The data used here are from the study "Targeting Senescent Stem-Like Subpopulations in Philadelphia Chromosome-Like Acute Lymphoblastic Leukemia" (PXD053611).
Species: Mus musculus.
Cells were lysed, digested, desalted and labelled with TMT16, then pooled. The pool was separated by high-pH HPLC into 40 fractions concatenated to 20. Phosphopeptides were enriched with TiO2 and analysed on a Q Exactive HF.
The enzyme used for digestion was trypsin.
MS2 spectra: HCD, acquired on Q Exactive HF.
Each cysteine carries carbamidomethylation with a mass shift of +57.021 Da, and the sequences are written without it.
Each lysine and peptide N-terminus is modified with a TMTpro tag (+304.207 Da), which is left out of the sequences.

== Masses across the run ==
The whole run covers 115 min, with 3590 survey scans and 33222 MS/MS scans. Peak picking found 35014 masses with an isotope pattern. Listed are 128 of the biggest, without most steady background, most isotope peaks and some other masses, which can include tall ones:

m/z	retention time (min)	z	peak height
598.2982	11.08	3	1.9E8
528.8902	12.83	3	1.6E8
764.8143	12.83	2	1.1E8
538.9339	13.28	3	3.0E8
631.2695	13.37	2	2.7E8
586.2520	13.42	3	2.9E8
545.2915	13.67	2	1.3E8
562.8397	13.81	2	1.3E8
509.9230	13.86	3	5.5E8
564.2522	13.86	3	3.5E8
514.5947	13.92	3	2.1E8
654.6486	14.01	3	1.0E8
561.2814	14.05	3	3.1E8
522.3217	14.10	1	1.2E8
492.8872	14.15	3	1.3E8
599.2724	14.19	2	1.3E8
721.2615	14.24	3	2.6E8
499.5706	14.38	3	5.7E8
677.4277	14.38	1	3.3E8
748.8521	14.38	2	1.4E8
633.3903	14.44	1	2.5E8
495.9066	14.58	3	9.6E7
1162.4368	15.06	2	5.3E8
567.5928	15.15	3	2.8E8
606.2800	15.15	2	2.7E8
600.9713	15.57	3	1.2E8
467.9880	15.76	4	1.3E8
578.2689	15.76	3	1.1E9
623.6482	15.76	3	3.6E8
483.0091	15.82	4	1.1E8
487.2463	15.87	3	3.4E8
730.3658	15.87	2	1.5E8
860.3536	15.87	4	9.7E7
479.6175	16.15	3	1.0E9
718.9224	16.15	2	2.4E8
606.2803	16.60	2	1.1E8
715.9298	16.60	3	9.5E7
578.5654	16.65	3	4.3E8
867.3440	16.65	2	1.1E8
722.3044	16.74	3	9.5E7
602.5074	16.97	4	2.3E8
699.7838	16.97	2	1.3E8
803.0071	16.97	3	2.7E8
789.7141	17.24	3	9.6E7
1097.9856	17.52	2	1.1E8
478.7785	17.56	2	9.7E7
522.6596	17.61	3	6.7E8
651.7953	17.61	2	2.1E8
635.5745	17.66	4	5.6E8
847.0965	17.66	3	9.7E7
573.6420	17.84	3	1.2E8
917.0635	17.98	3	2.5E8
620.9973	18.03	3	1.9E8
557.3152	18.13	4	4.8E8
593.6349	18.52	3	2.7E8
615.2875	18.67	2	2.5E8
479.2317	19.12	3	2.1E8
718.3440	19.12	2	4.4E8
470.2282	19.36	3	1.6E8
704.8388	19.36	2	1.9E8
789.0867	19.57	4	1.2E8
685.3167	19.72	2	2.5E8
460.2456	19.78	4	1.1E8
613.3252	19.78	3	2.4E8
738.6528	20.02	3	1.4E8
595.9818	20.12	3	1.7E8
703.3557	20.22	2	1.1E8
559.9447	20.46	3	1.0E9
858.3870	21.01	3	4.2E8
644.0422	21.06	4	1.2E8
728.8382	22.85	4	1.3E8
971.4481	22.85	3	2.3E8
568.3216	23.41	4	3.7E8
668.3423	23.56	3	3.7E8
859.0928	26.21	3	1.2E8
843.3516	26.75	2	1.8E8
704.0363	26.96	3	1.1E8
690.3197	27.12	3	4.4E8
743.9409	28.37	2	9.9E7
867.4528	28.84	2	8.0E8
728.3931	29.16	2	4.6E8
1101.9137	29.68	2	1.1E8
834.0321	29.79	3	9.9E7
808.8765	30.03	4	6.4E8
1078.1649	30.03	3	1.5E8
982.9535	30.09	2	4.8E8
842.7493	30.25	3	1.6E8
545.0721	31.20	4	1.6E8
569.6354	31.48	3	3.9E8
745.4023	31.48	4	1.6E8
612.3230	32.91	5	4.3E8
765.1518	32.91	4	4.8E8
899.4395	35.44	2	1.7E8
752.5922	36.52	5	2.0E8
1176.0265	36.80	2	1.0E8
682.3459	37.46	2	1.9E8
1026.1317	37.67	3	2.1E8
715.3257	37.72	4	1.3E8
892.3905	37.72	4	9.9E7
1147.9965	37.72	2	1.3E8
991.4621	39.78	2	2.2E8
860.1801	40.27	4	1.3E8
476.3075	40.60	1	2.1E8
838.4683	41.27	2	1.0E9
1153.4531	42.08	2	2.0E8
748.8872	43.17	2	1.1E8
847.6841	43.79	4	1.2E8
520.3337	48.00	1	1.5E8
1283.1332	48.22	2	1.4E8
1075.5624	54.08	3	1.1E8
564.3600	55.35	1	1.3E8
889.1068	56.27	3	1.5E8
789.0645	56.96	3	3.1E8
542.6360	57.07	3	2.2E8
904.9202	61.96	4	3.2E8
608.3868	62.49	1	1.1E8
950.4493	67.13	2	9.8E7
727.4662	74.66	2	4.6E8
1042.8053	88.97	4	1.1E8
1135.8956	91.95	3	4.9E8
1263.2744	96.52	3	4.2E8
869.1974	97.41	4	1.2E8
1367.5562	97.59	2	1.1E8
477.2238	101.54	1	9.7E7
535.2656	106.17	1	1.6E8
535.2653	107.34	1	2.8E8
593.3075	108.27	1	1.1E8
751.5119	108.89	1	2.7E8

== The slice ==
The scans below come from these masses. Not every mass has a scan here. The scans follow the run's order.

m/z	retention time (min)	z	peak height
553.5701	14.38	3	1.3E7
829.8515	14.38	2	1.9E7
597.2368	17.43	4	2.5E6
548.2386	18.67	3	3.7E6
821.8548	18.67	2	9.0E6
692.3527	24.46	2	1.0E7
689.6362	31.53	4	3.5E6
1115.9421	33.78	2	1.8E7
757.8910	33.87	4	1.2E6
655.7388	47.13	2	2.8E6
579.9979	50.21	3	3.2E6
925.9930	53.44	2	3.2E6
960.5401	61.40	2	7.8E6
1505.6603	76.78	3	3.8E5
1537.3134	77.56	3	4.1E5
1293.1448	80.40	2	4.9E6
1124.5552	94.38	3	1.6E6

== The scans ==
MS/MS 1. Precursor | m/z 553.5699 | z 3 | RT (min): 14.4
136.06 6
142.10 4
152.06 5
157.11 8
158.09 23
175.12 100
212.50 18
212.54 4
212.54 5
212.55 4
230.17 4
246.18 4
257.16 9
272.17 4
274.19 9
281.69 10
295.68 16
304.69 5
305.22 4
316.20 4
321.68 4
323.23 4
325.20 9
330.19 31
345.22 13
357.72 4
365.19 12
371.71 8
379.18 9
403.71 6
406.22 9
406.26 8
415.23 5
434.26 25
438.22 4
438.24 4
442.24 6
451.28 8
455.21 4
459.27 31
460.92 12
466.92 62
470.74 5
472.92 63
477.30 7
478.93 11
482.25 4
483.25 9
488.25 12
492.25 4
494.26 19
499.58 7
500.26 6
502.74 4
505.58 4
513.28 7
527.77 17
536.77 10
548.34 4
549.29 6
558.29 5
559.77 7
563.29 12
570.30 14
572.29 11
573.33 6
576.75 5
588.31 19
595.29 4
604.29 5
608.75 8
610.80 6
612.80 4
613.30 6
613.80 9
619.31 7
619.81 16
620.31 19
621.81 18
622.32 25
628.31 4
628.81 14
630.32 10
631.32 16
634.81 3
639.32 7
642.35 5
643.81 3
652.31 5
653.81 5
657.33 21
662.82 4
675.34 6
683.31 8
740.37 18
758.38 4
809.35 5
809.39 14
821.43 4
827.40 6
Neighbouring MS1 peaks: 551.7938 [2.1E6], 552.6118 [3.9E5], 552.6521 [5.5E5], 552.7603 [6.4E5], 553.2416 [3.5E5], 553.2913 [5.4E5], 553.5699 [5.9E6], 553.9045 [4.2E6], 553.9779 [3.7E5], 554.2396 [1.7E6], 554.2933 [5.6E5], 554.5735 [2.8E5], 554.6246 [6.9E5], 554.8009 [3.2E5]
Possible peptides:
* ERS[Phospho]M[Oxidation]S[Phospho]ENAVR (prob. 0.99)
What each peak is: [(175.12, "y1"), (274.19, "y2"), (345.22, "y3"), (459.27, "y4"), (588.31, "y5"), (434.26, "b1"), (295.68, "b2++"), (379.18, "b3++"), (157.11, "y1-H2O"), (158.09, "y1-NH3"), (257.16, "y2-NH3"), (442.24, "y4-NH3"), (570.30, "y5-H2O"), (657.33, "y6-H3PO4"), (573.33, "b2-NH3"), (330.19, "b3-H3PO4++"), (403.71, "b4-H3PO4++"), (608.75, "b7-H3PO4++"), (406.26, "a1"), (305.22, "tag ion")]

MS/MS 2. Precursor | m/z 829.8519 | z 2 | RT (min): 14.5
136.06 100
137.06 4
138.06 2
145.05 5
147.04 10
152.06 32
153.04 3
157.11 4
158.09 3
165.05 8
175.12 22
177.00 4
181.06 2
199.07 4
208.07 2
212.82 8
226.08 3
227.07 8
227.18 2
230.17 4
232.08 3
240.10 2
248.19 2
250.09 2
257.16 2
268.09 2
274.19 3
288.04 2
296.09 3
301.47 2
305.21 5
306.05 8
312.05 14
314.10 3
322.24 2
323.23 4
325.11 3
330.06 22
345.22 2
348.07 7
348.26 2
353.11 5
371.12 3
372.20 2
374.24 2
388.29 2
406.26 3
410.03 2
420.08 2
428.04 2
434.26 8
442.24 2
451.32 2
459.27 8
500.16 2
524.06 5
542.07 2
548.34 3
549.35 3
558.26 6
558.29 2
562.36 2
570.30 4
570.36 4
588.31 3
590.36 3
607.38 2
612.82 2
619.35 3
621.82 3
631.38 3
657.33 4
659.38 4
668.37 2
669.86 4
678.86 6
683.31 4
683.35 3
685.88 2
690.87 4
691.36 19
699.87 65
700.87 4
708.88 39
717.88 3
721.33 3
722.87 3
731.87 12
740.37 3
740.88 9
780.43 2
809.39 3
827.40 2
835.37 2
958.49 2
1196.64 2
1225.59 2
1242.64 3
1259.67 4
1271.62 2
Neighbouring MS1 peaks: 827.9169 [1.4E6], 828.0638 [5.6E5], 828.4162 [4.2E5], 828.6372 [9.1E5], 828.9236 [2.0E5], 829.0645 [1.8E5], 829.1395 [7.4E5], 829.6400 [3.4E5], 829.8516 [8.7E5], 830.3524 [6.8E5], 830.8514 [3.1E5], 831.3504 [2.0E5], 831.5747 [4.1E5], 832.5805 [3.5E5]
Same neutral mass as scan 1, in a different charge state and at about the same time. Shared peaks include scan 1's b1, y1, y2, y3, y4 and y5.
Possible peptides:
* ERS[Phospho]M[Oxidation]S[Phospho]ENAVR (prob. 0.90)
What each peak is: [(175.12, "y1"), (274.19, "y2"), (345.22, "y3"), (459.27, "y4"), (588.31, "y5"), (434.26, "b1"), (590.36, "b2"), (157.11, "y1-H2O"), (158.09, "y1-NH3"), (257.16, "y2-NH3"), (442.24, "y4-NH3"), (570.30, "y5-H2O"), (657.33, "y6-H3PO4"), (659.38, "b3-H3PO4"), (406.26, "a1"), (562.36, "a2"), (305.21, "tag ion")]

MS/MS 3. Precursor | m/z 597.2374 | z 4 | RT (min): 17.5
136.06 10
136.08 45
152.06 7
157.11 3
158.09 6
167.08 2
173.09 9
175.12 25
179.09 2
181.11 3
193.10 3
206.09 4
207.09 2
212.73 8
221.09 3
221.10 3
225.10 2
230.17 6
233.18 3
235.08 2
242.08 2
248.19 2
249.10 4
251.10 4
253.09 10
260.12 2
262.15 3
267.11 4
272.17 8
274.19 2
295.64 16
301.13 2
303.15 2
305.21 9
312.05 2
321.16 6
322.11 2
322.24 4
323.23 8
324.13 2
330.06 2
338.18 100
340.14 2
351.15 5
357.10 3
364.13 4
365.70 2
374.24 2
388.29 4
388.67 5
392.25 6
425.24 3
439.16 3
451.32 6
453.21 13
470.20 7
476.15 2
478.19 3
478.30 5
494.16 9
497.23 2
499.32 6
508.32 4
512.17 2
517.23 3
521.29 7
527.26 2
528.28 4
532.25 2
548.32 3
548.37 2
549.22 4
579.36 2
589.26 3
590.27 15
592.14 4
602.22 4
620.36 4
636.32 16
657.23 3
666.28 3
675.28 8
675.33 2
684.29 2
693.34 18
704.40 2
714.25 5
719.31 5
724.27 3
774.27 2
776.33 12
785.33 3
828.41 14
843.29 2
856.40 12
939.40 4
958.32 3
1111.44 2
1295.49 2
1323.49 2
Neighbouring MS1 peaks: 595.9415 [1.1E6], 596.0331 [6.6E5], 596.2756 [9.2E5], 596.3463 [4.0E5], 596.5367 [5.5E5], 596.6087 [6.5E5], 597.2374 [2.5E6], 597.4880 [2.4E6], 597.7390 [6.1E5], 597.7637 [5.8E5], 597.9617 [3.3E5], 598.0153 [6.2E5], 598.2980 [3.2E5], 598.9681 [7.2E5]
Possible peptides:
* SEDGYHS[Phospho]DGDYGEHDYR (prob. 0.99)
What each peak is: [(175.12, "y1"), (338.18, "y2"), (453.21, "y3"), (590.27, "y4"), (295.64, "y4++"), (719.31, "y5"), (776.33, "y6"), (388.67, "y6++"), (939.40, "y7"), (470.20, "y7++"), (1111.44, "y9"), (392.25, "b1"), (521.29, "b2"), (636.32, "b3"), (693.34, "b4"), (856.40, "b5"), (497.23, "b6++"), (724.27, "b10++"), (157.11, "y1-H2O"), (158.09, "y1-NH3"), (321.16, "y2-NH3"), (351.15, "y5-H2O++"), (1295.49, "y11-H3PO4"), (675.33, "b4-H2O"), (589.26, "b8-H3PO4++"), (675.28, "b10-H3PO4++"), (785.33, "b12-H3PO4++"), (828.41, "a5"), (193.10, "GY-CO internal"), (221.09, "GY internal"), (225.10, "HD-CO internal"), (249.10, "EH-H2O internal"), (253.09, "HD internal"), (267.11, "EH internal"), (301.13, "YH internal"), (324.13, "GEH internal"), (439.16, "GEHD internal"), (136.08, "imm(Y)"), (305.21, "tag ion")]

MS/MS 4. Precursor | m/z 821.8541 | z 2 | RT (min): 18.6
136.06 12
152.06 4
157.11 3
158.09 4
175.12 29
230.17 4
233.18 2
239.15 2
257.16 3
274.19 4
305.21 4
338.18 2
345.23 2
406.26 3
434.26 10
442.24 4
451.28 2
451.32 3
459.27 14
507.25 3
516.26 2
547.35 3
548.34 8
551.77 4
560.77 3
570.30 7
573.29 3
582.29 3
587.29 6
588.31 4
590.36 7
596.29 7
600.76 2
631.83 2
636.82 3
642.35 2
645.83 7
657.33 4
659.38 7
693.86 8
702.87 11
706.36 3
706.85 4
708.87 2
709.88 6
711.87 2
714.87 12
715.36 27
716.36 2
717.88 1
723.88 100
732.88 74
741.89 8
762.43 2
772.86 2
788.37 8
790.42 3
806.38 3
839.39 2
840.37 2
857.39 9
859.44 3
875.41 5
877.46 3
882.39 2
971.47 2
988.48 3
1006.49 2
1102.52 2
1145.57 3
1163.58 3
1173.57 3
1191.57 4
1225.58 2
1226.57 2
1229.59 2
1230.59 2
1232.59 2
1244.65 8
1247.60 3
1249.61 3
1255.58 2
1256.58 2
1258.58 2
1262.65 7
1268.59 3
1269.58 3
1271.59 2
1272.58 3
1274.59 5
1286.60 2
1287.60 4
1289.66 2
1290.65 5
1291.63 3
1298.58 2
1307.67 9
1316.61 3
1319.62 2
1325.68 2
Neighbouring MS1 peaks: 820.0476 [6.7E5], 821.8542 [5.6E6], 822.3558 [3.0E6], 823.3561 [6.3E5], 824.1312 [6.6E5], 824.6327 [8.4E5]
Compared with scan 1, the neutral mass is about 15.99 Da lighter. Shared peaks include scan 1's b1, y1, y2, y3, y4 and y5.
Possible peptides:
* ERS[Phospho]MS[Phospho]ENAVR (prob. 0.99)
What each peak is: [(175.12, "y1"), (274.19, "y2"), (345.23, "y3"), (459.27, "y4"), (588.31, "y5"), (434.26, "b1"), (590.36, "b2"), (157.11, "y1-H2O"), (158.09, "y1-NH3"), (257.16, "y2-NH3"), (442.24, "y4-NH3"), (570.30, "y5-H2O"), (657.33, "y6-H3PO4"), (788.37, "y7-H3PO4"), (659.38, "b3-H3PO4"), (790.42, "b4-H3PO4"), (600.76, "b7-H3PO4++"), (406.26, "a1"), (772.86, "precursor-H3PO4++"), (305.21, "tag ion")]

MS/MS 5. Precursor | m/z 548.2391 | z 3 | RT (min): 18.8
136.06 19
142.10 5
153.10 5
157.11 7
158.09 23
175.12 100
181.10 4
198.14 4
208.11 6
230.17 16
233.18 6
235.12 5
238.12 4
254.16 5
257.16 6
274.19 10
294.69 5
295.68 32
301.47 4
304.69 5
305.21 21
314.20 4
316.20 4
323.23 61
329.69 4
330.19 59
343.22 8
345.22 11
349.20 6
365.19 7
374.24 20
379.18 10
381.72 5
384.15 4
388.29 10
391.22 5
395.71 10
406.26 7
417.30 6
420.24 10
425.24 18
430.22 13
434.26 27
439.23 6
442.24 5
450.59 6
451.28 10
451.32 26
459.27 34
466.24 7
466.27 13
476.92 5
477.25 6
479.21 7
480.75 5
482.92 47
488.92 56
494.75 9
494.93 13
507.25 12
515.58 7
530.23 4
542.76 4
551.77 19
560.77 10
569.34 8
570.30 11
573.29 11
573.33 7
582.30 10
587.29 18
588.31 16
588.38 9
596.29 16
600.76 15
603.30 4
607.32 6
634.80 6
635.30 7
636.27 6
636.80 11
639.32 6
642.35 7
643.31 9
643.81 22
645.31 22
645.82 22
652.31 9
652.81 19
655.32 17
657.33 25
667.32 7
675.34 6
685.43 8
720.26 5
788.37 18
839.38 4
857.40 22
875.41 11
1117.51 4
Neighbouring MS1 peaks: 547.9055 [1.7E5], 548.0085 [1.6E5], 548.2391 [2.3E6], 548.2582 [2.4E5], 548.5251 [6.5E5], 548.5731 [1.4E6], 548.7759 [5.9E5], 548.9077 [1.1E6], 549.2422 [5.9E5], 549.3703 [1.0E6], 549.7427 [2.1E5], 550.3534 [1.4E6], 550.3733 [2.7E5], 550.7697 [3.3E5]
Same neutral mass as scan 4, in a different charge state and at about the same time. The peaks in common include scan 4's b1, y1, y2, y3, y4 and y5.
Possible peptides:
* ERS[Phospho]MS[Phospho]ENAVR (prob. 0.99)
What each peak is: [(175.12, "y1"), (274.19, "y2"), (345.22, "y3"), (459.27, "y4"), (588.31, "y5"), (434.26, "b1"), (295.68, "b2++"), (379.18, "b3++"), (157.11, "y1-H2O"), (158.09, "y1-NH3"), (257.16, "y2-NH3"), (442.24, "y4-NH3"), (570.30, "y5-H2O"), (657.33, "y6-H3PO4"), (788.37, "y7-H3PO4"), (573.33, "b2-NH3"), (330.19, "b3-H3PO4++"), (395.71, "b4-H3PO4++"), (479.21, "b5-H3PO4++"), (600.76, "b7-H3PO4++"), (636.27, "b8-H3PO4++"), (406.26, "a1"), (515.58, "precursor-H3PO4+++"), (305.21, "tag ion")]

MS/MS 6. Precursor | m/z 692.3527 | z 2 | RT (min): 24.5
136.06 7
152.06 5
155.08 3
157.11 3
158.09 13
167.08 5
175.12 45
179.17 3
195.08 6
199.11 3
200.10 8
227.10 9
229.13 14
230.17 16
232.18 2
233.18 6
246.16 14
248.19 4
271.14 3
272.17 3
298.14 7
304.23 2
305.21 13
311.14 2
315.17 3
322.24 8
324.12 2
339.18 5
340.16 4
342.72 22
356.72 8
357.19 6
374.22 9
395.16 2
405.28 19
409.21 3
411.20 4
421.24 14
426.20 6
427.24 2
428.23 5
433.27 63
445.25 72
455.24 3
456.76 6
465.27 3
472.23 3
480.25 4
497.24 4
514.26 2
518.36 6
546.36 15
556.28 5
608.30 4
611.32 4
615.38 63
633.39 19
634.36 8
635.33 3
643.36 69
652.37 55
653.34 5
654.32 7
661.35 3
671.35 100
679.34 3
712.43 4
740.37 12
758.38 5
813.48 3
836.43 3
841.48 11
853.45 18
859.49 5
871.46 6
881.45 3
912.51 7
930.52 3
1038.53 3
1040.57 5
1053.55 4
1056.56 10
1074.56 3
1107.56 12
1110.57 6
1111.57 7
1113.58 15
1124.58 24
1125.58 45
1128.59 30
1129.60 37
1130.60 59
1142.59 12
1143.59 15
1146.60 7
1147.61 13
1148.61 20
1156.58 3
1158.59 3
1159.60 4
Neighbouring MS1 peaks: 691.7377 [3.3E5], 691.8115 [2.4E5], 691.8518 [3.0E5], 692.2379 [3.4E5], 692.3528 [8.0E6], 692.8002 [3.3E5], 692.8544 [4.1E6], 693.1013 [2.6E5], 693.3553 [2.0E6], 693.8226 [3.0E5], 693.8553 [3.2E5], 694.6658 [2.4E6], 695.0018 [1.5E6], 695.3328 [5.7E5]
Possible peptides:
* QLS[Phospho]PEAQAR (prob. 0.99)
What each peak is: [(175.12, "y1"), (246.16, "y2"), (374.22, "y3"), (445.25, "y4"), (671.35, "y6"), (433.27, "b1"), (546.36, "b2"), (157.11, "y1-H2O"), (158.09, "y1-NH3"), (229.13, "y2-NH3"), (357.19, "y3-NH3"), (427.24, "y4-H2O"), (428.23, "y4-NH3"), (556.28, "y5-H2O"), (653.34, "y6-H2O"), (654.32, "y6-NH3"), (740.37, "y7-H3PO4"), (853.45, "y8-H3PO4"), (615.38, "b3-H3PO4"), (712.43, "b4-H3PO4"), (841.48, "b5-H3PO4"), (912.51, "b6-H3PO4"), (1040.57, "b7-H3PO4"), (405.28, "a1"), (518.36, "a2"), (643.36, "precursor-H3PO4++"), (199.11, "PE-CO internal"), (200.10, "AQ internal"), (227.10, "PE internal"), (271.14, "AQA internal"), (298.14, "PEA internal"), (426.20, "PEAQ internal"), (497.24, "PEAQA internal"), (305.21, "tag ion")]

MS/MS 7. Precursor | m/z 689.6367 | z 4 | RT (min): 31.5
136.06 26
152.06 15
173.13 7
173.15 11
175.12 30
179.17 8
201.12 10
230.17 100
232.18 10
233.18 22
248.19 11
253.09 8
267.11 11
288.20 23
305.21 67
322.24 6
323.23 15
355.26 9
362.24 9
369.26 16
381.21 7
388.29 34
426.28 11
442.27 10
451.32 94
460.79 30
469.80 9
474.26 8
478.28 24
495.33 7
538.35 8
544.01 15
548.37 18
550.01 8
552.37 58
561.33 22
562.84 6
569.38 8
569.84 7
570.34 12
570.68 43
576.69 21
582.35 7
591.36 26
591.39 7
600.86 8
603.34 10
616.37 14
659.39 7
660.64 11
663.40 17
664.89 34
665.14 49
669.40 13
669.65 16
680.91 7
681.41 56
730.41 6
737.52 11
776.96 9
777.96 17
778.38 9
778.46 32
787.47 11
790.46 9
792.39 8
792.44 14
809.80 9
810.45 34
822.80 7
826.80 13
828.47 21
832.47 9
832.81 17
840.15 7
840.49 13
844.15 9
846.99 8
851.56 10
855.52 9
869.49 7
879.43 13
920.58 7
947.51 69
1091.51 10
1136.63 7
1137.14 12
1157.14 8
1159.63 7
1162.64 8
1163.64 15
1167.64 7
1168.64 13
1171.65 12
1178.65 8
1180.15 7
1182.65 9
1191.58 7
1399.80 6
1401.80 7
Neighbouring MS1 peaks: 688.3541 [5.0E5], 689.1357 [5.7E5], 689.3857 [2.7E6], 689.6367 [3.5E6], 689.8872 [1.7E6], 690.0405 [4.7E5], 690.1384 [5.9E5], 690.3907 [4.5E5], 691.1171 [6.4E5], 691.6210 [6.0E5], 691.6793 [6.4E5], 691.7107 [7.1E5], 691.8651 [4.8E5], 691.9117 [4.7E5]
Possible peptides:
* KS[Phospho]NLKEDHEETK picked at isotope +1 (prob. 0.95)
What each peak is: [(451.32, "y1"), (552.37, "y2"), (681.41, "y3"), (810.45, "y4"), (947.51, "y5"), (474.26, "y5++"), (1191.58, "y7"), (737.52, "b1"), (369.26, "b1++"), (846.99, "b6++"), (603.34, "b7+++"), (663.40, "y3-H2O"), (792.44, "y4-H2O"), (920.58, "b3-H3PO4"), (460.79, "b3-H3PO4++"), (855.52, "b7-H3PO4++"), (664.89, "precursor-H3PO4++++"), (790.46, "LKED internal"), (305.21, "tag ion"), (665.14, "precursor-H3PO4++++ iso1")]

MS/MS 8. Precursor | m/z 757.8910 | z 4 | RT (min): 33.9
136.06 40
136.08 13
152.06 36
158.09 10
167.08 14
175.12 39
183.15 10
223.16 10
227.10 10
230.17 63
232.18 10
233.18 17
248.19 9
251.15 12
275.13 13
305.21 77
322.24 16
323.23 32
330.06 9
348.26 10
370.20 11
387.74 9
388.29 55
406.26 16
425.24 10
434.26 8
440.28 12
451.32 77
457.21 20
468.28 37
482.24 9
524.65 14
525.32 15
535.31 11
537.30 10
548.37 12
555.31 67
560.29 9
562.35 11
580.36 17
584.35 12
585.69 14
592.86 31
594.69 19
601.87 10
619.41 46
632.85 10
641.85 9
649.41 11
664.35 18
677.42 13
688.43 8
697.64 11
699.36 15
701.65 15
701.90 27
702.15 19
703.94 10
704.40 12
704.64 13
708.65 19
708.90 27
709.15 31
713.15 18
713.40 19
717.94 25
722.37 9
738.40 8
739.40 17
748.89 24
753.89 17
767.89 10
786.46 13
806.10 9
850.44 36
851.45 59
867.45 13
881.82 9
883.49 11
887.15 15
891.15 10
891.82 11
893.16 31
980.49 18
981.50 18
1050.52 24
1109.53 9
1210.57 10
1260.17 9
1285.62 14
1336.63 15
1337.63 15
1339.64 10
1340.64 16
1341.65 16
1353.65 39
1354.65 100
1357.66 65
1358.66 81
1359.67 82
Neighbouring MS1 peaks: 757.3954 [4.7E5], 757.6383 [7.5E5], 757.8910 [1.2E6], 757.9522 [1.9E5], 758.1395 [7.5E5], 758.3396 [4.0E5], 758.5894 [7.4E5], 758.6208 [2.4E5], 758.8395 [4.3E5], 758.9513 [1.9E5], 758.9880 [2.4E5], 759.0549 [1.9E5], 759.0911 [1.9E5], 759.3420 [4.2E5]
Possible peptides:
* YSPSQNS[Phospho]PIHHIPSRRS[Phospho]PAK picked at isotope +1 (prob. 0.85)
* YSPSQNS[Phospho]PIHHIPS[Phospho]RRSPAK picked at isotope +1 (prob. 0.15)
Localization is not certain.
What each peak is, taking the likeliest candidate: [(451.32, "y1"), (619.41, "y3"), (641.85, "y8++"), (468.28, "b1"), (555.31, "b2"), (739.40, "b4"), (867.45, "b5"), (981.50, "b6"), (688.43, "y4-H3PO4"), (592.86, "y8-H3PO4++"), (632.85, "y8-H2O++"), (649.41, "y9-H3PO4++"), (717.94, "y10-H3PO4++"), (786.46, "y11-H3PO4++"), (883.49, "y12-NH3++"), (537.30, "b2-H2O"), (1050.52, "b7-H3PO4"), (699.36, "b10-H3PO4++"), (767.89, "b11-H3PO4++"), (440.28, "a1"), (136.08, "imm(Y)"), (305.21, "tag ion")]

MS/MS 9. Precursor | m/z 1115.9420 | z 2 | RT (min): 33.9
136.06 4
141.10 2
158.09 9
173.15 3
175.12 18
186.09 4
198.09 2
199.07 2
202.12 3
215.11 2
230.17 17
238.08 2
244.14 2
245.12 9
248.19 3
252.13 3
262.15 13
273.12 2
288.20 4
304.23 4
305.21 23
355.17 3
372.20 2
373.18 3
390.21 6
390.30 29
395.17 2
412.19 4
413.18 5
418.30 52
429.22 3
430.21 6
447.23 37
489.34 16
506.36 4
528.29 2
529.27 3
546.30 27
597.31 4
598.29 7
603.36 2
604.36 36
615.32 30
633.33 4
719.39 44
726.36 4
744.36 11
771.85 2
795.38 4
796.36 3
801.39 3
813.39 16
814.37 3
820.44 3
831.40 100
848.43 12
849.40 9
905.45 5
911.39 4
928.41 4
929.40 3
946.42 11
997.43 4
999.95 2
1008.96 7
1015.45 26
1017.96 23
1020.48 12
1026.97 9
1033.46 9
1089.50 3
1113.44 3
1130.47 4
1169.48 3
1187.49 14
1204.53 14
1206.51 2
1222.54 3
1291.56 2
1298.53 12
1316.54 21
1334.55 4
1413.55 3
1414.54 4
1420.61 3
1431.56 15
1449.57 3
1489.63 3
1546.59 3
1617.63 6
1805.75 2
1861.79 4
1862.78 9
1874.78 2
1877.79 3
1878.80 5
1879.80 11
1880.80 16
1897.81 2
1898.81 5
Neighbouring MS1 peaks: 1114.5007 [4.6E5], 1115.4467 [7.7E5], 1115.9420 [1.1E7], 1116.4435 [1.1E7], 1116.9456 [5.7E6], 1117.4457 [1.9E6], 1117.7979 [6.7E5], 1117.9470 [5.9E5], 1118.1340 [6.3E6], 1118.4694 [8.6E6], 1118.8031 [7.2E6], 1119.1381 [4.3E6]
Possible peptides:
* LADDEGDS[Phospho]DSES[Phospho]VGQSR (prob. 0.98)
What each peak is: [(175.12, "y1"), (262.15, "y2"), (390.21, "y3"), (447.23, "y4"), (546.30, "y5"), (418.30, "b1"), (489.34, "b2"), (604.36, "b3"), (719.39, "b4"), (848.43, "b5"), (905.45, "b6"), (1020.48, "b7"), (158.09, "y1-NH3"), (244.14, "y2-H2O"), (245.12, "y2-NH3"), (372.20, "y3-H2O"), (373.18, "y3-NH3"), (429.22, "y4-H2O"), (430.21, "y4-NH3"), (528.29, "y5-H2O"), (529.27, "y5-NH3"), (615.32, "y6-H3PO4"), (744.36, "y7-H3PO4"), (831.40, "y8-H3PO4"), (946.42, "y9-H3PO4"), (1089.50, "b8-H3PO4"), (1204.53, "b9-H3PO4"), (1291.56, "b10-H3PO4"), (1420.61, "b11-H3PO4"), (390.30, "a1"), (820.44, "a5"), (186.09, "GQ internal"), (273.12, "GQS internal"), (305.21, "tag ion")]

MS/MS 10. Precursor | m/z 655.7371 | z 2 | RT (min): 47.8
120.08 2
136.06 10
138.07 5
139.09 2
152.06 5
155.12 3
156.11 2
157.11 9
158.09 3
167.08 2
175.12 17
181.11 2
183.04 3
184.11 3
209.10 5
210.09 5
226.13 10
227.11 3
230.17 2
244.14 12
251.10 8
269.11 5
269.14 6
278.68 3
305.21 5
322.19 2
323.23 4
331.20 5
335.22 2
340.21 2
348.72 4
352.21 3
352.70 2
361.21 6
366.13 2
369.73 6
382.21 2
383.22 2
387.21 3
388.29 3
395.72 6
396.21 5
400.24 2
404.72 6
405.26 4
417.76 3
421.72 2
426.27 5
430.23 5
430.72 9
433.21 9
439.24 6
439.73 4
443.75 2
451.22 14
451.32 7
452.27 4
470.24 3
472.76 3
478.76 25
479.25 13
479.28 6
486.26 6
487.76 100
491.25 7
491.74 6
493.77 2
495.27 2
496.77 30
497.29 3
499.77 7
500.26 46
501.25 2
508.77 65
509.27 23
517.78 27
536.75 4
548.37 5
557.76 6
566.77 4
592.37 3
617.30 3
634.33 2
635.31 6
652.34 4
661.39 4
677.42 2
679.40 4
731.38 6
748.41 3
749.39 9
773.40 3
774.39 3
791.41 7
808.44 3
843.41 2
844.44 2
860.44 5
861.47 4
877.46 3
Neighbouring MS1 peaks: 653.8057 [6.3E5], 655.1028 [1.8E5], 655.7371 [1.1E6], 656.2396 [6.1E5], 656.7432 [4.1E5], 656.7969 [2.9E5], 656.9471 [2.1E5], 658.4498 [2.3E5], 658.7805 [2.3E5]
Possible peptides: no reliable match

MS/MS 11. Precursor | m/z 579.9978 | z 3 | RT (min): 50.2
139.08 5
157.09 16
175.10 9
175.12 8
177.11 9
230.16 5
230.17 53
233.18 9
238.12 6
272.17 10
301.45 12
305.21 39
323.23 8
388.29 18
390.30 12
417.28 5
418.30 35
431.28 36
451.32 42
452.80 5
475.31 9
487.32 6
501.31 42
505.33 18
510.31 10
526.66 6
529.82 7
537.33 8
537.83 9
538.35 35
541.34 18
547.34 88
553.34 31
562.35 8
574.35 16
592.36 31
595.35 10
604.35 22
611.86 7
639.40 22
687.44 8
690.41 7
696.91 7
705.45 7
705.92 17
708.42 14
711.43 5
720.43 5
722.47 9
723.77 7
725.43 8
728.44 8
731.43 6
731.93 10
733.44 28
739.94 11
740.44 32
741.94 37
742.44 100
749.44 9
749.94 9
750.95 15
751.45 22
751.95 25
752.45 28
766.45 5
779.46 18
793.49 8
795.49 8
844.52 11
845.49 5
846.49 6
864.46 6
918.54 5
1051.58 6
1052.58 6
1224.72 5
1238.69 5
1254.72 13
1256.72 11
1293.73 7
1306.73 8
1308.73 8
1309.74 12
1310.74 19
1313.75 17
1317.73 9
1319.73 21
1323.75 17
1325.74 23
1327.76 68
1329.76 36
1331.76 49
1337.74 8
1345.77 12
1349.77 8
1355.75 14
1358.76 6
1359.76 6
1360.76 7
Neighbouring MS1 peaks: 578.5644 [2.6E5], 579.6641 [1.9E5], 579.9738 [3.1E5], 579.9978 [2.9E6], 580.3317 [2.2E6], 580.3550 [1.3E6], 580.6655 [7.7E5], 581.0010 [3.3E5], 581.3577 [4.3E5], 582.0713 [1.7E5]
Possible peptides:
* LSSLRAS[Phospho]TSK (prob. 0.98)
What each peak is: [(451.32, "y1"), (538.35, "y2"), (639.40, "y3"), (418.30, "b1"), (505.33, "b2"), (592.36, "b3"), (705.45, "b4"), (431.28, "b5++"), (708.42, "y4-H3PO4"), (779.46, "y5-H3PO4"), (611.86, "y9-H3PO4++"), (487.32, "b2-H2O"), (574.35, "b3-H2O"), (687.44, "b4-H2O"), (844.52, "b5-NH3"), (501.31, "b7-H3PO4++"), (595.35, "b9-H3PO4++"), (390.30, "a1"), (547.34, "precursor-H3PO4+++"), (305.21, "tag ion")]

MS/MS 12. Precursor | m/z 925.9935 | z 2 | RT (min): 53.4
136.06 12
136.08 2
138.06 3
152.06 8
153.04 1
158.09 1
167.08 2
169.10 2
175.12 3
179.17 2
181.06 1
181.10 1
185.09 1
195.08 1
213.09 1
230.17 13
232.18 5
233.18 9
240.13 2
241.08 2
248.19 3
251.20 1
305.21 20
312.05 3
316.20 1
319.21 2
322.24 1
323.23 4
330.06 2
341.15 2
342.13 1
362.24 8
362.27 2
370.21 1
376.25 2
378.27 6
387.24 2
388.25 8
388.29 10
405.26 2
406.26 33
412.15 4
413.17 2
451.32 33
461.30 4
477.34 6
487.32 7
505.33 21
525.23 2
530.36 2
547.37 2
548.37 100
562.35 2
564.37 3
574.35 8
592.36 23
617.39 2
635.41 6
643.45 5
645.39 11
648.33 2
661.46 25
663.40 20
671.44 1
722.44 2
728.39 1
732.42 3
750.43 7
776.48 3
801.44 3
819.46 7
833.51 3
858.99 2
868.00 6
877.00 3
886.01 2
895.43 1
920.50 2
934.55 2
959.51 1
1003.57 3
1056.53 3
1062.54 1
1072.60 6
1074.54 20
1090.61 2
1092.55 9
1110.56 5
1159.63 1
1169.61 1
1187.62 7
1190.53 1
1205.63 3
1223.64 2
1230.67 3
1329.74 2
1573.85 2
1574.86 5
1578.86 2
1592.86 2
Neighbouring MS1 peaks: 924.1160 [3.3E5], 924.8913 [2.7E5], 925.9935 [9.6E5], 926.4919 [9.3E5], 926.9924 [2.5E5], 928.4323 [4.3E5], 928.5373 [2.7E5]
Possible peptides:
* TVSASS[Phospho]TGDLPK (prob. 0.95)
What each peak is: [(451.32, "y1"), (548.37, "y2"), (661.46, "y3"), (776.48, "y4"), (833.51, "y5"), (934.55, "y6"), (406.26, "b1"), (505.33, "b2"), (592.36, "b3"), (663.40, "b4"), (750.43, "b5"), (1190.53, "b9"), (530.36, "y2-H2O"), (643.45, "y3-H2O"), (1003.57, "y7-H3PO4"), (1090.61, "y8-H3PO4"), (487.32, "b2-H2O"), (574.35, "b3-H2O"), (645.39, "b4-H2O"), (732.42, "b5-H2O"), (819.46, "b6-H3PO4"), (920.50, "b7-H3PO4"), (1092.55, "b9-H3PO4"), (1205.63, "b10-H3PO4"), (378.27, "a1"), (477.34, "a2"), (564.37, "a3"), (635.41, "a4"), (722.44, "a5"), (877.00, "precursor-H3PO4++"), (305.21, "tag ion")]

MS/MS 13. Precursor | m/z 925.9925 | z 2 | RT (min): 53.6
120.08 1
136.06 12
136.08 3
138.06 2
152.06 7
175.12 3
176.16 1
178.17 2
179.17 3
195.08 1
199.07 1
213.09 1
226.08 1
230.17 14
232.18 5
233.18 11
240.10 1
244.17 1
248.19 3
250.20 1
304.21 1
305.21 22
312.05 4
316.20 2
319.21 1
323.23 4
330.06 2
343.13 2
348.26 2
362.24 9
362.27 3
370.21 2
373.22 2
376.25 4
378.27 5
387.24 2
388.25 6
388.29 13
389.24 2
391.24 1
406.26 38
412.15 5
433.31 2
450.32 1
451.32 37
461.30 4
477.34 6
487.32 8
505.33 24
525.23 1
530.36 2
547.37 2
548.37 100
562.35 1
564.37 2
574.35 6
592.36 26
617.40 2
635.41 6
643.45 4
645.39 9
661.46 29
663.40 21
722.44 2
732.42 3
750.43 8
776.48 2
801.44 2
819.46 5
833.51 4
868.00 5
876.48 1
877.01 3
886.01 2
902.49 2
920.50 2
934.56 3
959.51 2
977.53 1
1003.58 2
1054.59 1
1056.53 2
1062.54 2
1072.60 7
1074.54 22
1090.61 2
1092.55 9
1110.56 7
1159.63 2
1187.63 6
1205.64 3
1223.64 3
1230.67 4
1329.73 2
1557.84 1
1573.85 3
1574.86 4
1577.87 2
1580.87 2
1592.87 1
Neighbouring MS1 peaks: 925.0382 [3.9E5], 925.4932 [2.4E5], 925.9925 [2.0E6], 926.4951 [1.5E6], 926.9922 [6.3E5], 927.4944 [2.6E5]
Same precursor as scan 12 and at about the same time. Recurring here: scan 12's b4, b5, y1, y2, y3, y4, y5 and y6.
Possible peptides:
* TVSASS[Phospho]TGDLPK (prob. 0.95)
What each peak is: [(451.32, "y1"), (548.37, "y2"), (661.46, "y3"), (776.48, "y4"), (833.51, "y5"), (934.56, "y6"), (406.26, "b1"), (505.33, "b2"), (592.36, "b3"), (663.40, "b4"), (750.43, "b5"), (433.31, "y1-H2O"), (530.36, "y2-H2O"), (643.45, "y3-H2O"), (1003.58, "y7-H3PO4"), (1090.61, "y8-H3PO4"), (487.32, "b2-H2O"), (574.35, "b3-H2O"), (645.39, "b4-H2O"), (732.42, "b5-H2O"), (819.46, "b6-H3PO4"), (920.50, "b7-H3PO4"), (977.53, "b8-H3PO4"), (1092.55, "b9-H3PO4"), (1205.64, "b10-H3PO4"), (378.27, "a1"), (477.34, "a2"), (564.37, "a3"), (635.41, "a4"), (722.44, "a5"), (877.01, "precursor-H3PO4++"), (305.21, "tag ion")]

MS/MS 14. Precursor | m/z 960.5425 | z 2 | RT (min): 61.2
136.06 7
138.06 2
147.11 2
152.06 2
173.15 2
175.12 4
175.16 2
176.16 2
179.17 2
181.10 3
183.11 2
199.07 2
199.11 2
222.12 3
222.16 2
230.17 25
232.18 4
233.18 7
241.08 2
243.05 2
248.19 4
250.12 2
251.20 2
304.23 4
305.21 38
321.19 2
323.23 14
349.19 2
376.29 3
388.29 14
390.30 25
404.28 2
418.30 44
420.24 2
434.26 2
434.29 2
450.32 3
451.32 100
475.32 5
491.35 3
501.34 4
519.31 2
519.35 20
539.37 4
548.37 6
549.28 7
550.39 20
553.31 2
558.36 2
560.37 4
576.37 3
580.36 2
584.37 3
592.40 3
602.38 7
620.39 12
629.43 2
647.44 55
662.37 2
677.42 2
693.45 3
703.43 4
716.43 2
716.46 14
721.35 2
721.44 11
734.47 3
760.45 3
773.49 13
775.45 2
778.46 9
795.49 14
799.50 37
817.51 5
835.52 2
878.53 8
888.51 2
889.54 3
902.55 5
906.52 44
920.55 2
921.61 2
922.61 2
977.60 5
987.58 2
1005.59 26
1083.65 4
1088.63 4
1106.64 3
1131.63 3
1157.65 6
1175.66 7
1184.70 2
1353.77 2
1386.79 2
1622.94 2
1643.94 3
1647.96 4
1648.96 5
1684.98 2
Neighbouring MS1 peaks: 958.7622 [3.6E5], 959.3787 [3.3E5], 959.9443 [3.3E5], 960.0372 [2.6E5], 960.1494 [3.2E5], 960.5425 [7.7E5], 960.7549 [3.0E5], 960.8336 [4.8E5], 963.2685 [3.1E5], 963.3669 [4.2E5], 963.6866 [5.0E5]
Possible peptides:
* LTTTGQVTS[Phospho]PVK (prob. 0.95)
What each peak is: [(451.32, "y1"), (550.39, "y2"), (647.44, "y3"), (418.30, "b1"), (519.35, "b2"), (620.39, "b3"), (721.44, "b4"), (778.46, "b5"), (906.52, "b6"), (1005.59, "b7"), (1106.64, "b8"), (434.29, "y1-NH3"), (629.43, "y3-H2O"), (716.46, "y4-H3PO4"), (817.51, "y5-H3PO4"), (501.34, "b2-H2O"), (602.38, "b3-H2O"), (703.43, "b4-H2O"), (760.45, "b5-H2O"), (888.51, "b6-H2O"), (987.58, "b7-H2O"), (1088.63, "b8-H2O"), (1175.66, "b9-H3PO4"), (390.30, "a1"), (491.35, "a2"), (592.40, "a3"), (693.45, "a4"), (878.53, "a6"), (977.60, "a7"), (305.21, "tag ion")]

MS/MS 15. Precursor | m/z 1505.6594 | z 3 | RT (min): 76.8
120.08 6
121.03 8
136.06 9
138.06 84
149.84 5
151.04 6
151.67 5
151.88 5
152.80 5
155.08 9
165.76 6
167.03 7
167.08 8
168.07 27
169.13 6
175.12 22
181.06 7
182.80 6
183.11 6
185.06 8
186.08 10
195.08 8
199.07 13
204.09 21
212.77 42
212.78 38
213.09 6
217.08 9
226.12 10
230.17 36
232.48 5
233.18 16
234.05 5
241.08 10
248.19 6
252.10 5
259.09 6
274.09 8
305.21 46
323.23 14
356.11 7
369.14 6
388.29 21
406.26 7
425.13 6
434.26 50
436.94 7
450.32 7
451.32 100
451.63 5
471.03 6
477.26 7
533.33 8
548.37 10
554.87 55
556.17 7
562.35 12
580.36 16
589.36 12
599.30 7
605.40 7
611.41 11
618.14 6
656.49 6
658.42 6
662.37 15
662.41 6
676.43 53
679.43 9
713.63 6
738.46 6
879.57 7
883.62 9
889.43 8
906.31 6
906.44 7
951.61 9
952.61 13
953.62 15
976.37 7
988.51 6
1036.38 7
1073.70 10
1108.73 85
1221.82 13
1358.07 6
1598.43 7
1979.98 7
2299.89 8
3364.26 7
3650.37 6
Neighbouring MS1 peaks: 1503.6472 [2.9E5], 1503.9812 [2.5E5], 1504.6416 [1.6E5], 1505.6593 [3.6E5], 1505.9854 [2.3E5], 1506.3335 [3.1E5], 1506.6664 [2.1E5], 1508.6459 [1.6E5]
Possible peptides:
* EVEEDS[Phospho]EDEEMS[Phospho]EDEDDSSGEEEVVIPQKK picked at isotope +1 (prob. 0.45)
* EVEEDS[Phospho]EDEEMSEDEDDS[Phospho]SGEEEVVIPQKK picked at isotope +1 (prob. 0.25)
* EVEEDS[Phospho]EDEEMSEDEDDSS[Phospho]GEEEVVIPQKK picked at isotope +1 (prob. 0.15)
Localization is not certain.
What each peak is, taking the likeliest candidate: [(451.32, "y1"), (883.62, "y2"), (1108.73, "y4"), (554.87, "y4++"), (1221.82, "y5"), (611.41, "y5++"), (434.26, "b1"), (533.33, "b2"), (662.37, "b3"), (906.44, "b5"), (406.26, "a1"), (658.42, "PQK internal"), (305.21, "tag ion")]

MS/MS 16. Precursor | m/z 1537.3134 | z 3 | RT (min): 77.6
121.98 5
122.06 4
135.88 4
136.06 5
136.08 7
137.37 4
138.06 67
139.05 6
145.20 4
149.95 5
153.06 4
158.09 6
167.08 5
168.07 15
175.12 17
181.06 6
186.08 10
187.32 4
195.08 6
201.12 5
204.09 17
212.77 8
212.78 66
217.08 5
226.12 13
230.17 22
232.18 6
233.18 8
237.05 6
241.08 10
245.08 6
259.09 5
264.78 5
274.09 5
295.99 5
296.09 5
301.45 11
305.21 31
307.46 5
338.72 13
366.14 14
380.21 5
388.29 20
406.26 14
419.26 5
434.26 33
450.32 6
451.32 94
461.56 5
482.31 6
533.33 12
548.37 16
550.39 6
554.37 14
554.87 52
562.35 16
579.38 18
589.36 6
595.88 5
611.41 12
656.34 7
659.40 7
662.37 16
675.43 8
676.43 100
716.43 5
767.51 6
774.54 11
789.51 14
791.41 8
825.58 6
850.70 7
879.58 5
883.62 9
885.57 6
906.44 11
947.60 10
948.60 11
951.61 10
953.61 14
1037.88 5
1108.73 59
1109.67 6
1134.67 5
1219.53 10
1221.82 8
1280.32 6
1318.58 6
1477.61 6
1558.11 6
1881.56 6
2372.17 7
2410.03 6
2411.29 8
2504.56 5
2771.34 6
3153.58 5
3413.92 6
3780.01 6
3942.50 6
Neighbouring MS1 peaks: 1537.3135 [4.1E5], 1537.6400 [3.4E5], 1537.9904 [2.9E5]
Possible peptides:
* EVEEDS[Phospho]EDEEM[Oxidation]S[Phospho]EDEDDS[Phospho]SGEEEVVIPQKK (prob. 0.40)
* EVEEDS[Phospho]EDEEM[Oxidation]S[Phospho]EDEDDSS[Phospho]GEEEVVIPQKK (prob. 0.25)
* EVEEDS[Phospho]EDEEM[Oxidation]SEDEDDS[Phospho]S[Phospho]GEEEVVIPQKK (prob. 0.20)
Localization is not certain.
What each peak is, taking the likeliest candidate: [(451.32, "y1"), (883.62, "y2"), (1108.73, "y4"), (554.87, "y4++"), (1221.82, "y5"), (611.41, "y5++"), (434.26, "b1"), (533.33, "b2"), (662.37, "b3"), (791.41, "b4"), (906.44, "b5"), (1219.53, "b8-H3PO4"), (1477.61, "b10-H3PO4"), (406.26, "a1"), (305.21, "tag ion")]

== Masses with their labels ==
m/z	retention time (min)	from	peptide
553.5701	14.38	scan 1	ERS[Phospho]M[Oxidation]S[Phospho]ENAVR
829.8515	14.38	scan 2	ERS[Phospho]M[Oxidation]S[Phospho]ENAVR
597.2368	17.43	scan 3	SEDGYHS[Phospho]DGDYGEHDYR
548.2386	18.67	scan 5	ERS[Phospho]MS[Phospho]ENAVR
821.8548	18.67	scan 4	ERS[Phospho]MS[Phospho]ENAVR
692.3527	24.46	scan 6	QLS[Phospho]PEAQAR
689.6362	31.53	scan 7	KS[Phospho]NLKEDHEETK picked at isotope +1
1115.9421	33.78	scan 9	LADDEGDS[Phospho]DSES[Phospho]VGQSR
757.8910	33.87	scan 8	YSPSQNS[Phospho]PIHHIPSRRS[Phospho]PAK picked at isotope +1 (site uncertain)
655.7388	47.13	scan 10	unassigned
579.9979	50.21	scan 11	LSSLRAS[Phospho]TSK
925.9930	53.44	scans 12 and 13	TVSASS[Phospho]TGDLPK
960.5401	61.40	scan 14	LTTTGQVTS[Phospho]PVK
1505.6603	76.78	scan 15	EVEEDS[Phospho]EDEEMS[Phospho]EDEDDSSGEEEVVIPQKK picked at isotope +1 (site uncertain)
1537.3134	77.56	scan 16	EVEEDS[Phospho]EDEEM[Oxidation]S[Phospho]EDEDDS[Phospho]SGEEEVVIPQKK (site uncertain)
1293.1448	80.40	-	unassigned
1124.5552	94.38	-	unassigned